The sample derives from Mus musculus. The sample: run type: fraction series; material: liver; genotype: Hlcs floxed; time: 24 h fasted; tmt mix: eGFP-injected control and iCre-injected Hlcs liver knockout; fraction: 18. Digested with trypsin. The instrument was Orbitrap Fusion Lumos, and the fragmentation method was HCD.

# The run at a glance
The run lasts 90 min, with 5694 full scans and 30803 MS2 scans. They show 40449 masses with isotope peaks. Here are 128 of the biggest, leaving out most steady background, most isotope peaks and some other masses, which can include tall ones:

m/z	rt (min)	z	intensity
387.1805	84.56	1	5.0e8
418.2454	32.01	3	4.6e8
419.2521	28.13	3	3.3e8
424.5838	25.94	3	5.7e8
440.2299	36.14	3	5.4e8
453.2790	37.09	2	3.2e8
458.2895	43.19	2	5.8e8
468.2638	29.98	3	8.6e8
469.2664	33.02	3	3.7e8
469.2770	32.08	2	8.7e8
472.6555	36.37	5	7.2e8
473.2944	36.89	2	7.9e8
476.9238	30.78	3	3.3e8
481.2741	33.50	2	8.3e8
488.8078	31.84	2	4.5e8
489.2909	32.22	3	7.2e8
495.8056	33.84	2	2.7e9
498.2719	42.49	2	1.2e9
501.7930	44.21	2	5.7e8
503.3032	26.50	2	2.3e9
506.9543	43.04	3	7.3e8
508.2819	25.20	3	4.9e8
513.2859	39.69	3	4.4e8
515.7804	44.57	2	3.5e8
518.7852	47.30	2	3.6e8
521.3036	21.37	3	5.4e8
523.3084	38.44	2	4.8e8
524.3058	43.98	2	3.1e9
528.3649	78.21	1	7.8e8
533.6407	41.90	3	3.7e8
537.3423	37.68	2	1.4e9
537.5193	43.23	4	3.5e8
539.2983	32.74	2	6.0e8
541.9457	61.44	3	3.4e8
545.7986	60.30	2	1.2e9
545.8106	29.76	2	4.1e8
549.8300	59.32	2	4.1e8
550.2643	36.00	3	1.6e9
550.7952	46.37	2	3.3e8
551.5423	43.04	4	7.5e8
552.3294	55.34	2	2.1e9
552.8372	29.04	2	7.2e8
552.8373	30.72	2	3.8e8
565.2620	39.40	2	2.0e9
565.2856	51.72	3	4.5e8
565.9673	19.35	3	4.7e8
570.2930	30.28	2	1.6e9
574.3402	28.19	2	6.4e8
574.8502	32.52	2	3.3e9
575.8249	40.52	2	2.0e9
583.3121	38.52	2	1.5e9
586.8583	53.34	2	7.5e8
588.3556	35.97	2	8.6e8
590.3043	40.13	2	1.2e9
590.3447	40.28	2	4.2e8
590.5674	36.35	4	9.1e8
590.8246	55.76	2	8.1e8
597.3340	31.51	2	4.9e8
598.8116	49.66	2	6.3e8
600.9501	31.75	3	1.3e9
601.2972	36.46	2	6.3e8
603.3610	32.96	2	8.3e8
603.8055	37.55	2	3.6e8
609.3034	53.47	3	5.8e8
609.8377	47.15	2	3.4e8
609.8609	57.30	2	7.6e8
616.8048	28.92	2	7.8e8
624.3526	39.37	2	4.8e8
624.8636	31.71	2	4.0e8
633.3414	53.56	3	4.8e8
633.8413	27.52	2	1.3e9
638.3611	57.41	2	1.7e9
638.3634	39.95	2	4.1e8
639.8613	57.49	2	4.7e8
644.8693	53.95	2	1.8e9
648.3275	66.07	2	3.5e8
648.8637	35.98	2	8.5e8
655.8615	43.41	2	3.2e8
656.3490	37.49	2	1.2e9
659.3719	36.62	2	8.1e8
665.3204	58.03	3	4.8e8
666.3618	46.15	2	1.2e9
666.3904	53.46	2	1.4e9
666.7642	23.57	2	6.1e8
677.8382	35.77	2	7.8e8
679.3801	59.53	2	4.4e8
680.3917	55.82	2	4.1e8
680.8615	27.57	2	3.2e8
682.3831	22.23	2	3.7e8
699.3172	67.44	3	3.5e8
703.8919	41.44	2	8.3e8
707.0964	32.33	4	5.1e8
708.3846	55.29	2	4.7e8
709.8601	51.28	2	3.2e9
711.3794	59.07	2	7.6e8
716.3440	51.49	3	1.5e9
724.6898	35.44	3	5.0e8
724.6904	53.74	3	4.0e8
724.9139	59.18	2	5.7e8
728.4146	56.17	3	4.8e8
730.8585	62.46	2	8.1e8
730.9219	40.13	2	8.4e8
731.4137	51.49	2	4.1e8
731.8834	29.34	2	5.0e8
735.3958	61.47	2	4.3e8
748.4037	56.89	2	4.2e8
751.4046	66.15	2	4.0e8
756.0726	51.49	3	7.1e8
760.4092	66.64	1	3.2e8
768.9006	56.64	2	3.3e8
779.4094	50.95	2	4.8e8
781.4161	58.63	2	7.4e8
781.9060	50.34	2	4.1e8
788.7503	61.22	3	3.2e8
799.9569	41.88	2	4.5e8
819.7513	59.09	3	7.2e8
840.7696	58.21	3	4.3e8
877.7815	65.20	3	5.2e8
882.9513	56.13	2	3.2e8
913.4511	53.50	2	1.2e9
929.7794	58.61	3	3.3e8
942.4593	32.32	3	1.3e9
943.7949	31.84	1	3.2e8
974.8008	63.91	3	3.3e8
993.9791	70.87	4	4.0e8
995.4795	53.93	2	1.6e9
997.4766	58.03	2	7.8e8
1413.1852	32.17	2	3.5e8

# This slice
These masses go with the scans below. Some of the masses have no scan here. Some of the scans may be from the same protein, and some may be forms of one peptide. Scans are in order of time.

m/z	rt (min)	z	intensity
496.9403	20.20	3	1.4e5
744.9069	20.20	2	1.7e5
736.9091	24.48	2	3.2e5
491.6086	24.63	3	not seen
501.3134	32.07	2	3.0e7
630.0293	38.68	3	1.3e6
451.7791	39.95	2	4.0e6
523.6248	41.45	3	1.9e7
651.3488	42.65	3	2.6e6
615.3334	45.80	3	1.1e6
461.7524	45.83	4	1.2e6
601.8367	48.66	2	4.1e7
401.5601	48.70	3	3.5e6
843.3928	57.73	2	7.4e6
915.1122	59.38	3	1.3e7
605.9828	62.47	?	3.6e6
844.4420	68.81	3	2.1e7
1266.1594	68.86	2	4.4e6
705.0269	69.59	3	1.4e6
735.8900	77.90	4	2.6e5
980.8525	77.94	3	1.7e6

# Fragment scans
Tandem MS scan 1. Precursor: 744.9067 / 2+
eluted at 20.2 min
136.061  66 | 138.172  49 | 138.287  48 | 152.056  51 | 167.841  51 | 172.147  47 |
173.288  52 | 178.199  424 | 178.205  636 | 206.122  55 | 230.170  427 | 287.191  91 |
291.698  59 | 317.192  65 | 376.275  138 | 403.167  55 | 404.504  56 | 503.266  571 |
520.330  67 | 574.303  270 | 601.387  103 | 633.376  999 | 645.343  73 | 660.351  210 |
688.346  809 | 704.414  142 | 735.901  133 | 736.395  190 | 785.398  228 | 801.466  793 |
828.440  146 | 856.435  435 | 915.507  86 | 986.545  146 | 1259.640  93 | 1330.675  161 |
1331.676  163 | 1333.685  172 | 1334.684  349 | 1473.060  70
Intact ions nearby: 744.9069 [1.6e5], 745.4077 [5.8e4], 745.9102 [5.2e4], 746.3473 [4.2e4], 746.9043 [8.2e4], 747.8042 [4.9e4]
Likeliest peptide: [TMT6plex]-GTDANPAP[Oxidation]GSK[TMT6plex]
Reliability: probable
Close rivals: none in contention
Source protein: Extracellular matrix protein 1 (Ecm1, Q61508)
Peak assignments: {"230.170": "intact tag", "287.191": "b1", "376.275": "y1", "503.266": "b3", "520.330": "y3", "574.303": "b4", "633.376": "y4", "660.351": "a5", "688.346": "b5", "704.414": "y5", "735.901": "precursor-H2O 2+", "736.395": "precursor-NH3 2+", "785.398": "b6", "801.466": "y6", "828.440": "a7", "856.435": "b7", "915.507": "y7", "986.545": "y8"}

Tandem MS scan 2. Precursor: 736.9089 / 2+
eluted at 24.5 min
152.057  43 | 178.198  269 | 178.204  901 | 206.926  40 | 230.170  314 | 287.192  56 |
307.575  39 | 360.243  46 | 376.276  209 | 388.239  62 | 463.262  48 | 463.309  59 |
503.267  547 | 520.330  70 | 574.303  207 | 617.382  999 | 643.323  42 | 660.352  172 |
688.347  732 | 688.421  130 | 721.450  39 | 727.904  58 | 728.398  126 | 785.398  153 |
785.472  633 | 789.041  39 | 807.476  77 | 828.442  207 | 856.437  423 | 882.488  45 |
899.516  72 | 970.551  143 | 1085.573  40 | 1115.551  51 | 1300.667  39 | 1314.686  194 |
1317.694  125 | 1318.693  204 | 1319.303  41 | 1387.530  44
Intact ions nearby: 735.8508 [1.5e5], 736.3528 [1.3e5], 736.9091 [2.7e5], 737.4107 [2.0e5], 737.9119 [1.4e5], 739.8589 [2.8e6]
Compared with scan 1, this peptide measures about 16.00 Da lighter. Recurring here: scan 1's b1, b3, b4, b5, b6, b7, y1 and y3. Moved by the same mass: that scan's y4 to 617.382, y5 to 688.421, y6 to 785.472, y7 to 899.516, y8 to 970.551.
Likeliest peptide: [TMT6plex]-GTDANPAPGSK[TMT6plex]
Reliability: secure
Close rivals: none in contention
Source protein: Extracellular matrix protein 1 (Ecm1, Q61508)
Peak assignments: {"230.170": "intact tag", "287.192": "b1", "360.243": "a2", "376.276": "y1", "388.239": "b2", "463.309": "y2", "503.267": "b3", "520.330": "y3", "574.303": "b4", "617.382": "y4", "660.352": "a5", "688.347": "b5", "688.421": "y5", "727.904": "precursor-H2O 2+", "728.398": "precursor-NH3 2+", "785.398": "b6", "785.472": "y6", "828.442": "a7", "856.437": "b7", "882.488": "y7-NH3", "899.516": "y7", "970.551": "y8", "1085.573": "y9"}

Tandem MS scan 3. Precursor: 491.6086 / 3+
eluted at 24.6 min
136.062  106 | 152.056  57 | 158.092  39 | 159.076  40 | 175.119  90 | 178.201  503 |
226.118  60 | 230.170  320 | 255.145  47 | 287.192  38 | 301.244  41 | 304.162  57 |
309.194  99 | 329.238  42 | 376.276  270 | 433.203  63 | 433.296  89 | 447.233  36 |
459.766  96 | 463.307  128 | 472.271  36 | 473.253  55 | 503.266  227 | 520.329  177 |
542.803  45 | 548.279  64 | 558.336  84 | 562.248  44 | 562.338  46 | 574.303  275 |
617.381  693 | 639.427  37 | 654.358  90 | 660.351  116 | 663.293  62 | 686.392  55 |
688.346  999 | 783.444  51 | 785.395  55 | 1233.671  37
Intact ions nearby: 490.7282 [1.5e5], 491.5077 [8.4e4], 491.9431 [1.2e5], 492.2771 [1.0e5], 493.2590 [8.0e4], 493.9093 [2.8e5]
The same neutral mass as scan 2, at another charge and at about the same time. Shared peaks include that scan's b3, b4, b5, b6, y1, y2, y3 and y4.
Likeliest peptide: [TMT6plex]-GTDANPAPGSK[TMT6plex]
Reliability: secure
Close rivals: none in contention
Source protein: Extracellular matrix protein 1 (Ecm1, Q61508)
Peak assignments: {"226.118": "int. APG", "230.170": "intact tag", "287.192": "b1", "309.194": "y4 2+", "376.276": "y1", "463.307": "y2", "503.266": "b3", "520.329": "y3", "574.303": "b4", "617.381": "y4", "660.351": "a5", "688.346": "b5", "785.395": "b6"}

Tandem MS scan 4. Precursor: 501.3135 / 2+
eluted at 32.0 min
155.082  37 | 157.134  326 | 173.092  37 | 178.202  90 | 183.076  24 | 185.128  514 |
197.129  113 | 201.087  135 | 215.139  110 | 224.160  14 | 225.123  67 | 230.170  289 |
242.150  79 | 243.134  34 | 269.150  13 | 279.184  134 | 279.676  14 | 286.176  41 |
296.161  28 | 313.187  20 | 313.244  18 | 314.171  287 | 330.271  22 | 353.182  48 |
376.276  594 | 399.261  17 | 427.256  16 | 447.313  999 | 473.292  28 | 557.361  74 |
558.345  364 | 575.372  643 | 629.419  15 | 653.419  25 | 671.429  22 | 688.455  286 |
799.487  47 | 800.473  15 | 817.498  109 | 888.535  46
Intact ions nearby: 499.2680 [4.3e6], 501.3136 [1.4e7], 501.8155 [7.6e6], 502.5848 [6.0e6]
Likeliest peptide: LAELQAK[TMT6plex]
Reliability: secure
Close rivals: none in contention
Source protein: Programmed cell death protein 5 (Pdcd5, P56812)
Peak assignments: {"157.134": "a2", "173.092": "int. AE-CO", "183.076": "int. AE-H2O", "185.128": "b2", "201.087": "int. AE", "215.139": "int. EL-CO", "225.123": "int. EL-H2O", "230.170": "intact tag", "242.150": "int. LQ", "243.134": "int. EL", "286.176": "a3", "296.161": "b3-H2O", "313.187": "int. LQA", "314.171": "b3", "376.276": "y1", "399.261": "a4", "427.256": "b4", "447.313": "y2", "557.361": "y3-H2O", "558.345": "y3-NH3", "575.372": "y3", "671.429": "y4-NH3", "688.455": "y4", "799.487": "y5-H2O", "800.473": "y5-NH3", "817.498": "y5", "888.535": "y6"}

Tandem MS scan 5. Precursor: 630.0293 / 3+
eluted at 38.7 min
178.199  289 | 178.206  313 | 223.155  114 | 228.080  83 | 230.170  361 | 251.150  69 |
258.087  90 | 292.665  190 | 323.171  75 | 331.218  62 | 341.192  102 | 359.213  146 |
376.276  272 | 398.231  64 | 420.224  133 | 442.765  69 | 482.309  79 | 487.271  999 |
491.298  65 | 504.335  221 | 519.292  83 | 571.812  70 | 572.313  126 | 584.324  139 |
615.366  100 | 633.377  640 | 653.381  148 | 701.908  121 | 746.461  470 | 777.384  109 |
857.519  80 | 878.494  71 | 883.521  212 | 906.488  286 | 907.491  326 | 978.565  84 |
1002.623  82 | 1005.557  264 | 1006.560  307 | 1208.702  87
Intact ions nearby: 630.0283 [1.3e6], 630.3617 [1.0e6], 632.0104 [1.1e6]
Likeliest peptide: [TMT6plex]-EQPPPQVHIEQK[TMT6plex]
Reliability: secure
Close rivals: none in contention
Source protein: Extracellular matrix protein 1 (Ecm1, Q61508)
Peak assignments: {"223.155": "int. HI-CO", "230.170": "intact tag", "251.150": "int. HI", "323.171": "int. QPP", "331.218": "a1", "359.213": "b1", "376.276": "y1", "420.224": "int. QPPP", "487.271": "b2", "504.335": "y2", "519.292": "int. PPPQV", "571.812": "b8 2+", "584.324": "b3", "615.366": "y3-H2O", "633.377": "y3", "746.461": "y4", "878.494": "a6", "883.521": "y5", "906.488": "b6", "907.491": "b6 isotope", "1005.557": "b7", "1006.560": "b7 isotope"}

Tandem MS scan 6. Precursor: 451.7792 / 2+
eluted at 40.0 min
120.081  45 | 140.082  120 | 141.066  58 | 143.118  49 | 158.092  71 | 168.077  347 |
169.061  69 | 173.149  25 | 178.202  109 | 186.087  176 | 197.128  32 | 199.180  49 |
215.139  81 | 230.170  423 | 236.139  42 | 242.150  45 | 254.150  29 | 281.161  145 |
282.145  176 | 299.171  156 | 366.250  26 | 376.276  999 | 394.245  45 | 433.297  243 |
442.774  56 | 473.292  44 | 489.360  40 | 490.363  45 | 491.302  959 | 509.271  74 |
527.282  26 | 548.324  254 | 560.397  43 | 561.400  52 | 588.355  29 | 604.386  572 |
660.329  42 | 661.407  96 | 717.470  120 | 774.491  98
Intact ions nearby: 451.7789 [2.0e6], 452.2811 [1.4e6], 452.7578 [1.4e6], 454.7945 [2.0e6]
Likeliest peptide: GLALDGK[TMT6plex]
Reliability: probable
Close rivals: none in contention
Source protein: Beta-arrestin-1 (Arrb1, Q8BWG8) (or a close relative)
Peak assignments: {"143.118": "a2", "230.170": "intact tag", "242.150": "b3", "376.276": "y1", "433.297": "y2", "442.774": "precursor-H2O 2+", "509.271": "b6-H2O", "527.282": "b6", "548.324": "y3", "661.407": "y4"}

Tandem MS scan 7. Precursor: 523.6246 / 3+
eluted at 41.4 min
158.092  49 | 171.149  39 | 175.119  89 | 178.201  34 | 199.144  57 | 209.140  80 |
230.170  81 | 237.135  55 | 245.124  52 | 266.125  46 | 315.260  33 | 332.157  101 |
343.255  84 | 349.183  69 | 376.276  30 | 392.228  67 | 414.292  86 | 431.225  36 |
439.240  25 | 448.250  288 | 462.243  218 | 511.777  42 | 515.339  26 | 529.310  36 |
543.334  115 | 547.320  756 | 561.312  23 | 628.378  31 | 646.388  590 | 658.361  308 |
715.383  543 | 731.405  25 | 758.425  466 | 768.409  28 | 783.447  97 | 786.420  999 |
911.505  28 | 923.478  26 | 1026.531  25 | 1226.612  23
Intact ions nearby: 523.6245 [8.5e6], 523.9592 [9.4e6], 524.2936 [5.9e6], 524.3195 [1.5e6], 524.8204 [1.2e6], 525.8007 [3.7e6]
Likeliest peptide: [TMT6plex]-LAEDGAHVVVSSR
Reliability: secure
Close rivals: none in contention
Source protein: Dehydrogenase/reductase SDR family member 4 (Dhrs4, Q99LB2)
Peak assignments: {"158.092": "y1-NH3", "171.149": "int. VV-CO", "175.119": "y1", "199.144": "int. VV", "209.140": "int. HV-CO", "230.170": "intact tag", "237.135": "int. HV", "245.124": "y2-NH3", "266.125": "int. GAH", "315.260": "a1", "332.157": "y3-NH3", "343.255": "b1", "349.183": "y3", "392.228": "y7 2+", "414.292": "b2", "431.225": "y4-NH3", "448.250": "y4", "462.243": "b7 2+", "511.777": "b8 2+", "515.339": "a3", "529.310": "y5-H2O", "543.334": "b3", "547.320": "y5", "561.312": "b9 2+", "628.378": "y6-H2O", "646.388": "y6", "658.361": "b4", "715.383": "b5", "758.425": "a6", "768.409": "b6-H2O", "783.447": "y7", "786.420": "b6", "911.505": "y9", "923.478": "b7", "1026.531": "y10", "1226.612": "y12"}

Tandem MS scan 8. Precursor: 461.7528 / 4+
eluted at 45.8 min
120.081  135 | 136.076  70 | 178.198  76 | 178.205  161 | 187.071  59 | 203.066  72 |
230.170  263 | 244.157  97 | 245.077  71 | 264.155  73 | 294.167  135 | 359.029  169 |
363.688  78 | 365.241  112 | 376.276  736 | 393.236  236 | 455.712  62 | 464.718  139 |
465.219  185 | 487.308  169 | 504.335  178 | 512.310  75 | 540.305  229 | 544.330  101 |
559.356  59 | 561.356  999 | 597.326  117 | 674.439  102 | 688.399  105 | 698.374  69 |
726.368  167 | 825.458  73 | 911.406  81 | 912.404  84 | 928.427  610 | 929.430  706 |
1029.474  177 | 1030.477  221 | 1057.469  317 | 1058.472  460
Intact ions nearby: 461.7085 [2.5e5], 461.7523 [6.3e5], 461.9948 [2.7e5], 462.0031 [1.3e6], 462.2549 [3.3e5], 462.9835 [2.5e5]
Likeliest peptide: RHVFGESDELIGQK[TMT6plex]
Reliability: secure
Close rivals: none in contention
Source protein: Triosephosphate isomerase (Tpi1, P17751)
Peak assignments: {"120.081": "F immonium", "187.071": "int. GE", "203.066": "int. SD", "230.170": "intact tag", "244.157": "y2-NH3 2+", "245.077": "int. DE", "294.167": "b2", "363.688": "b6 2+", "365.241": "a3", "376.276": "y1", "393.236": "b3", "455.712": "b8-H2O 2+", "464.718": "b8 2+", "487.308": "y2-NH3", "504.335": "y2", "512.310": "a4", "540.305": "b4", "544.330": "y3-NH3", "561.356": "y3", "597.326": "b5", "674.439": "y4", "698.374": "a6", "726.368": "b6", "911.406": "b8-NH3", "912.404": "b8-NH3 isotope", "928.427": "b8", "929.430": "b8 isotope", "1029.474": "a9", "1030.477": "a9 isotope", "1057.469": "b9"}

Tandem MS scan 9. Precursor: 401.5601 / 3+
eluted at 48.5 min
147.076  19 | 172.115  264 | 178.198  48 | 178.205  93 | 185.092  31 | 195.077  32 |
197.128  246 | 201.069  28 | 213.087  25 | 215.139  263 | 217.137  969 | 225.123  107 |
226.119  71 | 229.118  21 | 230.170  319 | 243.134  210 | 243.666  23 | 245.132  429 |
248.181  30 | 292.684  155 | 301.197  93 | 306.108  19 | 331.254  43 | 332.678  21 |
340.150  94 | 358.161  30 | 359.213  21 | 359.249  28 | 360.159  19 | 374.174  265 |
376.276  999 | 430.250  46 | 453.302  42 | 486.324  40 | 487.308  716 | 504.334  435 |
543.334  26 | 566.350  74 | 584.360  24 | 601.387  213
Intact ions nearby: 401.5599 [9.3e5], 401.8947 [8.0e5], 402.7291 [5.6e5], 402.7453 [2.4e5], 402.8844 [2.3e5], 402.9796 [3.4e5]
Likeliest peptide: MLEIDPQK[TMT6plex]
Reliability: probable
Close rivals: none in contention
Source protein: Acetyl-CoA acetyltransferase, mitochondrial (Acat1, Q8QZT1)
Peak assignments: {"185.092": "int. DP-CO", "213.087": "int. DP", "215.139": "int. LE-CO", "217.137": "a2", "225.123": "int. LE-H2O", "226.119": "int. PQ", "229.118": "int. ID", "230.170": "intact tag", "243.134": "int. LE", "245.132": "b2", "292.684": "y3-NH3 2+", "301.197": "y3 2+", "340.150": "int. EID-H2O", "358.161": "int. EID", "359.249": "y1-NH3", "374.174": "b3", "376.276": "y1", "486.324": "y2-H2O", "487.308": "y2-NH3", "504.334": "y2", "584.360": "y3-NH3", "601.387": "y3"}

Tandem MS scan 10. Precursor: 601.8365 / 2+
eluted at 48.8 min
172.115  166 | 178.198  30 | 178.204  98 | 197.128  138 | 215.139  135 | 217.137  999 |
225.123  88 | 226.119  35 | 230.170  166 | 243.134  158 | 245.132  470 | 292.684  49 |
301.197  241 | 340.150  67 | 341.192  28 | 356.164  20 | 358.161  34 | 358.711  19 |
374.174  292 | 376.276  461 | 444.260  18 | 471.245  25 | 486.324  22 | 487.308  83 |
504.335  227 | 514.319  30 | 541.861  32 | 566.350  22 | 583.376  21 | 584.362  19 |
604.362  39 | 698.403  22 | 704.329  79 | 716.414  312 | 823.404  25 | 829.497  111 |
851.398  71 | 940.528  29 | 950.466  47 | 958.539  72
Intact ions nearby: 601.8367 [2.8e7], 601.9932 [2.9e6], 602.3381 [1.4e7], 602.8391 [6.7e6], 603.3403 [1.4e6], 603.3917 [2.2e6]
Same neutral mass as scan 9, at another charge and at about the same time. Shared peaks include that scan's b2, b3, y1 and y2.
Likeliest peptide: MLEIDPQK[TMT6plex]
Reliability: secure
Close rivals: none in contention
Source protein: Acetyl-CoA acetyltransferase, mitochondrial (Acat1, Q8QZT1)
Peak assignments: {"215.139": "int. LE-CO", "217.137": "a2", "225.123": "int. LE-H2O", "226.119": "int. PQ", "230.170": "intact tag", "243.134": "int. LE", "245.132": "b2", "340.150": "int. EID-H2O", "356.164": "b3-H2O", "358.161": "int. EID", "358.711": "y4 2+", "374.174": "b3", "376.276": "y1", "471.245": "int. LEID", "486.324": "y2-H2O", "487.308": "y2-NH3", "504.335": "y2", "583.376": "y3-H2O", "584.362": "y3-NH3", "698.403": "y4-H2O", "716.414": "y4", "829.497": "y5", "940.528": "y6-H2O", "958.539": "y6"}

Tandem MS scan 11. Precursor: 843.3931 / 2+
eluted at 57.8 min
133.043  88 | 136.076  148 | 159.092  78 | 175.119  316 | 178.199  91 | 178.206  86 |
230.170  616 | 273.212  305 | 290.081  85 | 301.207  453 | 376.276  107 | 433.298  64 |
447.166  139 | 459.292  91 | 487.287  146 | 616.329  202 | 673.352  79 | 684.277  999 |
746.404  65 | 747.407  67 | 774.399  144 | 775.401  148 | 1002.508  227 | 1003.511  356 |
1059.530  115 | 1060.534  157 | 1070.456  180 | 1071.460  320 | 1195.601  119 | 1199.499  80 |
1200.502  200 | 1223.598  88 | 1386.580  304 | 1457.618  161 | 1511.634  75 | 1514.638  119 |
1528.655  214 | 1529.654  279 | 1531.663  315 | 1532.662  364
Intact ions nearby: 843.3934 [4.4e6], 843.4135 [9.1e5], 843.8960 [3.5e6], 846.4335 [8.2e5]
Likeliest peptide: [TMT6plex]-AWEGTLDGYC[Carbamidomethyl]ER
Reliability: secure
Close rivals: none in contention
Source protein: Extracellular matrix protein 1 (Ecm1, Q61508)
Peak assignments: {"133.043": "C(cam) immonium", "136.076": "Y immonium", "159.092": "W immonium", "175.119": "y1", "230.170": "intact tag", "273.212": "a1", "290.081": "int. C[Carbamidomethyl]E", "301.207": "b1", "447.166": "y3-NH3", "459.292": "a2", "487.287": "b2", "616.329": "b3", "673.352": "b4", "684.277": "y5", "746.404": "a5", "774.399": "b5", "1002.508": "b7", "1059.530": "b8", "1070.456": "y9", "1199.499": "y10"}

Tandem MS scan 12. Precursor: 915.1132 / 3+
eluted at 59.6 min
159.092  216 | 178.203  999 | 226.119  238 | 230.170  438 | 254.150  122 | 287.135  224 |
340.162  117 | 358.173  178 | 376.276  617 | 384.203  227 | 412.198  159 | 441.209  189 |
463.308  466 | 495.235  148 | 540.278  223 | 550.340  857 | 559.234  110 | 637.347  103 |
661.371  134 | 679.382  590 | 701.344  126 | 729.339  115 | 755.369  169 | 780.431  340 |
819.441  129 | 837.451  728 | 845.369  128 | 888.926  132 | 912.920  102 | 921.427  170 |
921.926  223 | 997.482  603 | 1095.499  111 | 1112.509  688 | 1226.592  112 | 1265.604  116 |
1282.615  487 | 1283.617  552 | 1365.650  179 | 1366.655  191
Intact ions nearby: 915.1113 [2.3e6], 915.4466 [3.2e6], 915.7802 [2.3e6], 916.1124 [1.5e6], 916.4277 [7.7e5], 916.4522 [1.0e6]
Likeliest peptide: unidentified

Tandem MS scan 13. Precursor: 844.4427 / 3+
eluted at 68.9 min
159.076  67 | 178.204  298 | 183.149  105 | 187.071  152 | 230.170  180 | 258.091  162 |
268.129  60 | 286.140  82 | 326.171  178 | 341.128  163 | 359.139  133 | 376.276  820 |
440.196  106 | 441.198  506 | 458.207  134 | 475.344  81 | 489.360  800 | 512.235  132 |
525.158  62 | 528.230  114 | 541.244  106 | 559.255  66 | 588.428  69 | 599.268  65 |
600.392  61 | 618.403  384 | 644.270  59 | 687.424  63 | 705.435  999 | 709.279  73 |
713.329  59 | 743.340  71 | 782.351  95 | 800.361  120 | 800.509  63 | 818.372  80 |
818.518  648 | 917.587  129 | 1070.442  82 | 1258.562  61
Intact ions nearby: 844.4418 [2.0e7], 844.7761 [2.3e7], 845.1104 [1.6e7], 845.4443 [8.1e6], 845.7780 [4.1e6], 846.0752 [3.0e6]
Likeliest peptide: GEVPC[Carbamidomethyl]TVTTASPLDDAVLSELK[TMT6plex]
Reliability: probable
Close rivals: none in contention
Source protein: ATP synthase peripheral stalk subunit OSCP, mitochondrial (Atp5po, Q9DB20)
Peak assignments: {"159.076": "a2", "187.071": "b2", "230.170": "intact tag", "258.091": "int. PC[Carbamidomethyl]", "268.129": "b3-H2O", "286.140": "b3", "326.171": "int. EVP", "341.128": "int. PC[Carbamidomethyl]T-H2O", "359.139": "int. PC[Carbamidomethyl]T", "376.276": "y1", "441.198": "int. PLDD", "458.207": "int. VPC[Carbamidomethyl]T", "489.360": "y2", "512.235": "int. PLDDA", "559.255": "int. PC[Carbamidomethyl]TVT", "600.392": "y3-H2O", "618.403": "y3", "644.270": "b6", "687.424": "y4-H2O", "705.435": "y4", "743.340": "b7", "800.509": "y5-H2O", "818.518": "y5", "917.587": "y6"}

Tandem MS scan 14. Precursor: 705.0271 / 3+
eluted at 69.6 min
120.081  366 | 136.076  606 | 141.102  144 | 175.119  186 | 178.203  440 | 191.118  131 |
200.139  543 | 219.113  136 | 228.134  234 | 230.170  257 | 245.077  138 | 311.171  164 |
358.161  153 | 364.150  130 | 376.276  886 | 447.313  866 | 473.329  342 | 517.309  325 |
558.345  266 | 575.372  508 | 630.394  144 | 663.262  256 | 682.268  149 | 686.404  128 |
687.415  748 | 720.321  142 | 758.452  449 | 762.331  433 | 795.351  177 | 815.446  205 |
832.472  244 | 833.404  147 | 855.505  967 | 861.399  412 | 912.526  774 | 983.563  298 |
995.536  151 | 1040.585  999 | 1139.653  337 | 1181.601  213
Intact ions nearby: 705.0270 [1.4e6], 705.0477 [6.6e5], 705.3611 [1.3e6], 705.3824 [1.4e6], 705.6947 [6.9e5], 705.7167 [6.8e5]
Likeliest peptide: NITFDELVDAYQEQAK[TMT6plex]
Reliability: secure
Close rivals: none in contention
Source protein: Methionine synthase (Mtr, A6H5Y3)
Peak assignments: {"120.081": "F immonium", "136.076": "Y immonium", "200.139": "a2", "228.134": "b2", "230.170": "intact tag", "311.171": "b3-H2O", "358.161": "int. DEL", "364.150": "int. TFD", "376.276": "y1", "447.313": "y2", "558.345": "y3-NH3", "575.372": "y3", "686.404": "y4-H2O", "720.321": "b6", "815.446": "y5-NH3", "832.472": "y5", "833.404": "b7", "995.536": "y6", "1181.601": "y8"}

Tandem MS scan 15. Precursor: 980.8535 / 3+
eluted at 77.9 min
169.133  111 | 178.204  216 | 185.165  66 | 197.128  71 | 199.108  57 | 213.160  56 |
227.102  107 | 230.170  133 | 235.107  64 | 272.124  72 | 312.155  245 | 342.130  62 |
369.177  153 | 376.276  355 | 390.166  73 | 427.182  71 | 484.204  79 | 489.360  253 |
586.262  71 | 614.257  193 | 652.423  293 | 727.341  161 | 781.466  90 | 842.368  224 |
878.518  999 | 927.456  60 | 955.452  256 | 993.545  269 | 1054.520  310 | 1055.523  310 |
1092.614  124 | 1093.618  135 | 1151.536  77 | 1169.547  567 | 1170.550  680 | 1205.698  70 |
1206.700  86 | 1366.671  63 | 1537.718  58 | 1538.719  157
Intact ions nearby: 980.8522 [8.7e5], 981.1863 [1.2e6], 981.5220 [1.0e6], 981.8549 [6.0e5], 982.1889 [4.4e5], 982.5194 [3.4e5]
Likeliest peptide: DFVDHIDLVDPVDGVVLVDPEYLK[TMT6plex]
Reliability: secure
Close rivals: none in contention
Source protein: Beta-arrestin-1 (Arrb1, Q8BWG8)
Peak assignments: {"169.133": "int. PV-CO", "185.165": "int. LV-CO", "197.128": "int. PV", "199.108": "int. PE-CO", "213.160": "int. LV", "227.102": "int. PE", "230.170": "intact tag", "235.107": "a2", "272.124": "int. VDG", "312.155": "int. VDP", "342.130": "int. DPE", "369.177": "int. PVDG", "376.276": "y1", "390.166": "int. PEY", "427.182": "int. DPVD", "489.360": "y2", "586.262": "a5", "614.257": "b5", "652.423": "y3", "727.341": "b6", "781.466": "y4", "842.368": "b7", "878.518": "y5", "927.456": "a8", "955.452": "b8", "993.545": "y6", "1054.520": "b9", "1055.523": "b9 isotope", "1092.614": "y7", "1093.618": "y7 isotope", "1151.536": "b10-H2O", "1169.547": "b10", "1170.550": "b10 isotope", "1205.698": "y8", "1206.700": "y8 isotope", "1537.718": "b14"}

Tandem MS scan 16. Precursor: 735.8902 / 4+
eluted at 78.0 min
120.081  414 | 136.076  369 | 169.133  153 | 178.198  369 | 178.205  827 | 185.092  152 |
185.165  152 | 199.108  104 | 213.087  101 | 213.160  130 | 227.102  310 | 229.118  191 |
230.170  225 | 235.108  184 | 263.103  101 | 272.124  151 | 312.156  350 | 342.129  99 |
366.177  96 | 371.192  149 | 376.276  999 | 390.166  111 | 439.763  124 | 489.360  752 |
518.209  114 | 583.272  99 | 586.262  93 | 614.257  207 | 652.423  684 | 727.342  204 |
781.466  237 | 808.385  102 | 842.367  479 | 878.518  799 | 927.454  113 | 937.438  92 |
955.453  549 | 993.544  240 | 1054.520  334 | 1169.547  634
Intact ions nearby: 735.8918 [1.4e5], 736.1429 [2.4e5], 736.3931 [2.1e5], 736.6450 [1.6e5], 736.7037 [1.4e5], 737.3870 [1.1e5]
The same neutral mass as scan 15, at another charge and at about the same time. Recurring here: scan 15's b9, b10, y1, y2, y3, y4, y5 and y6.
Likeliest peptide: DFVDHIDLVDPVDGVVLVDPEYLK[TMT6plex]
Reliability: secure
Close rivals: none in contention
Source protein: Beta-arrestin-1 (Arrb1, Q8BWG8)
Peak assignments: {"120.081": "F immonium", "136.076": "Y immonium", "185.092": "int. DP-CO", "185.165": "int. LV-CO", "199.108": "int. PE-CO", "213.087": "int. DP", "213.160": "int. LV", "227.102": "int. PE", "229.118": "int. ID", "230.170": "intact tag", "235.108": "a2", "263.103": "b2", "272.124": "int. VDG", "312.156": "int. VDP", "342.129": "int. DPE", "366.177": "int. DHI", "371.192": "int. VDGV", "376.276": "y1", "390.166": "int. PEY", "439.763": "y5 2+", "489.360": "y2", "586.262": "a5", "614.257": "b5", "652.423": "y3", "727.342": "b6", "781.466": "y4", "842.367": "b7", "878.518": "y5", "927.454": "a8", "937.438": "b8-H2O", "955.453": "b8", "993.544": "y6", "1054.520": "b9", "1169.547": "b10"}

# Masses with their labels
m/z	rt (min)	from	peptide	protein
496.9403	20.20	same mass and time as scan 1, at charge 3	[TMT6plex]-GTDANPAP[Oxidation]GSK[TMT6plex]	Ecm1
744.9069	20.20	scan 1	[TMT6plex]-GTDANPAP[Oxidation]GSK[TMT6plex]	Ecm1
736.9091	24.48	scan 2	[TMT6plex]-GTDANPAPGSK[TMT6plex]	Ecm1
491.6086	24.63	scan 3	[TMT6plex]-GTDANPAPGSK[TMT6plex]	Ecm1
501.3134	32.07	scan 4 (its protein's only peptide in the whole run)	LAELQAK[TMT6plex]	Pdcd5 (rests on one peptide)
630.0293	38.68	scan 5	[TMT6plex]-EQPPPQVHIEQK[TMT6plex]	Ecm1
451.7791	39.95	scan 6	GLALDGK[TMT6plex]	Arrb1 (or a close relative)
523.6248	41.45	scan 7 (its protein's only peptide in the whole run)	[TMT6plex]-LAEDGAHVVVSSR	Dhrs4 (rests on one peptide)
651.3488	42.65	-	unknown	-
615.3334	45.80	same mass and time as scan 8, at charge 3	RHVFGESDELIGQK[TMT6plex]	Tpi1
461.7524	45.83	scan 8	RHVFGESDELIGQK[TMT6plex]	Tpi1
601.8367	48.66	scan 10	MLEIDPQK[TMT6plex]	Acat1
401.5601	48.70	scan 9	MLEIDPQK[TMT6plex]	Acat1
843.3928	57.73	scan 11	[TMT6plex]-AWEGTLDGYC[Carbamidomethyl]ER	Ecm1
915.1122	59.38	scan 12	unknown	-
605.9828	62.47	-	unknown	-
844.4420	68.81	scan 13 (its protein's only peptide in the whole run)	GEVPC[Carbamidomethyl]TVTTASPLDDAVLSELK[TMT6plex]	Atp5po (rests on one peptide)
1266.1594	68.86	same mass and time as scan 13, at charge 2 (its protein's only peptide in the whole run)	GEVPC[Carbamidomethyl]TVTTASPLDDAVLSELK[TMT6plex]	Atp5po (rests on one peptide)
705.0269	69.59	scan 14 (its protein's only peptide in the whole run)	NITFDELVDAYQEQAK[TMT6plex]	Mtr (rests on one peptide)
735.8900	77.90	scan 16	DFVDHIDLVDPVDGVVLVDPEYLK[TMT6plex]	Arrb1
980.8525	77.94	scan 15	DFVDHIDLVDPVDGVVLVDPEYLK[TMT6plex]	Arrb1

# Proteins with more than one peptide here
- Scans 1, 2, 3, 5 and 11: 3 peptides of Extracellular matrix protein 1 (Ecm1, Q61508). These scans cover residues 121-132, 380-391 and 547-557 of its 559 residues.
- Scans 6, 15 and 16: 2 peptides of Beta-arrestin-1 (Arrb1, Q8BWG8). These scans cover residues 26-49 and 286-292 of its 418 residues. 1 of the peptides could also come from a close relative.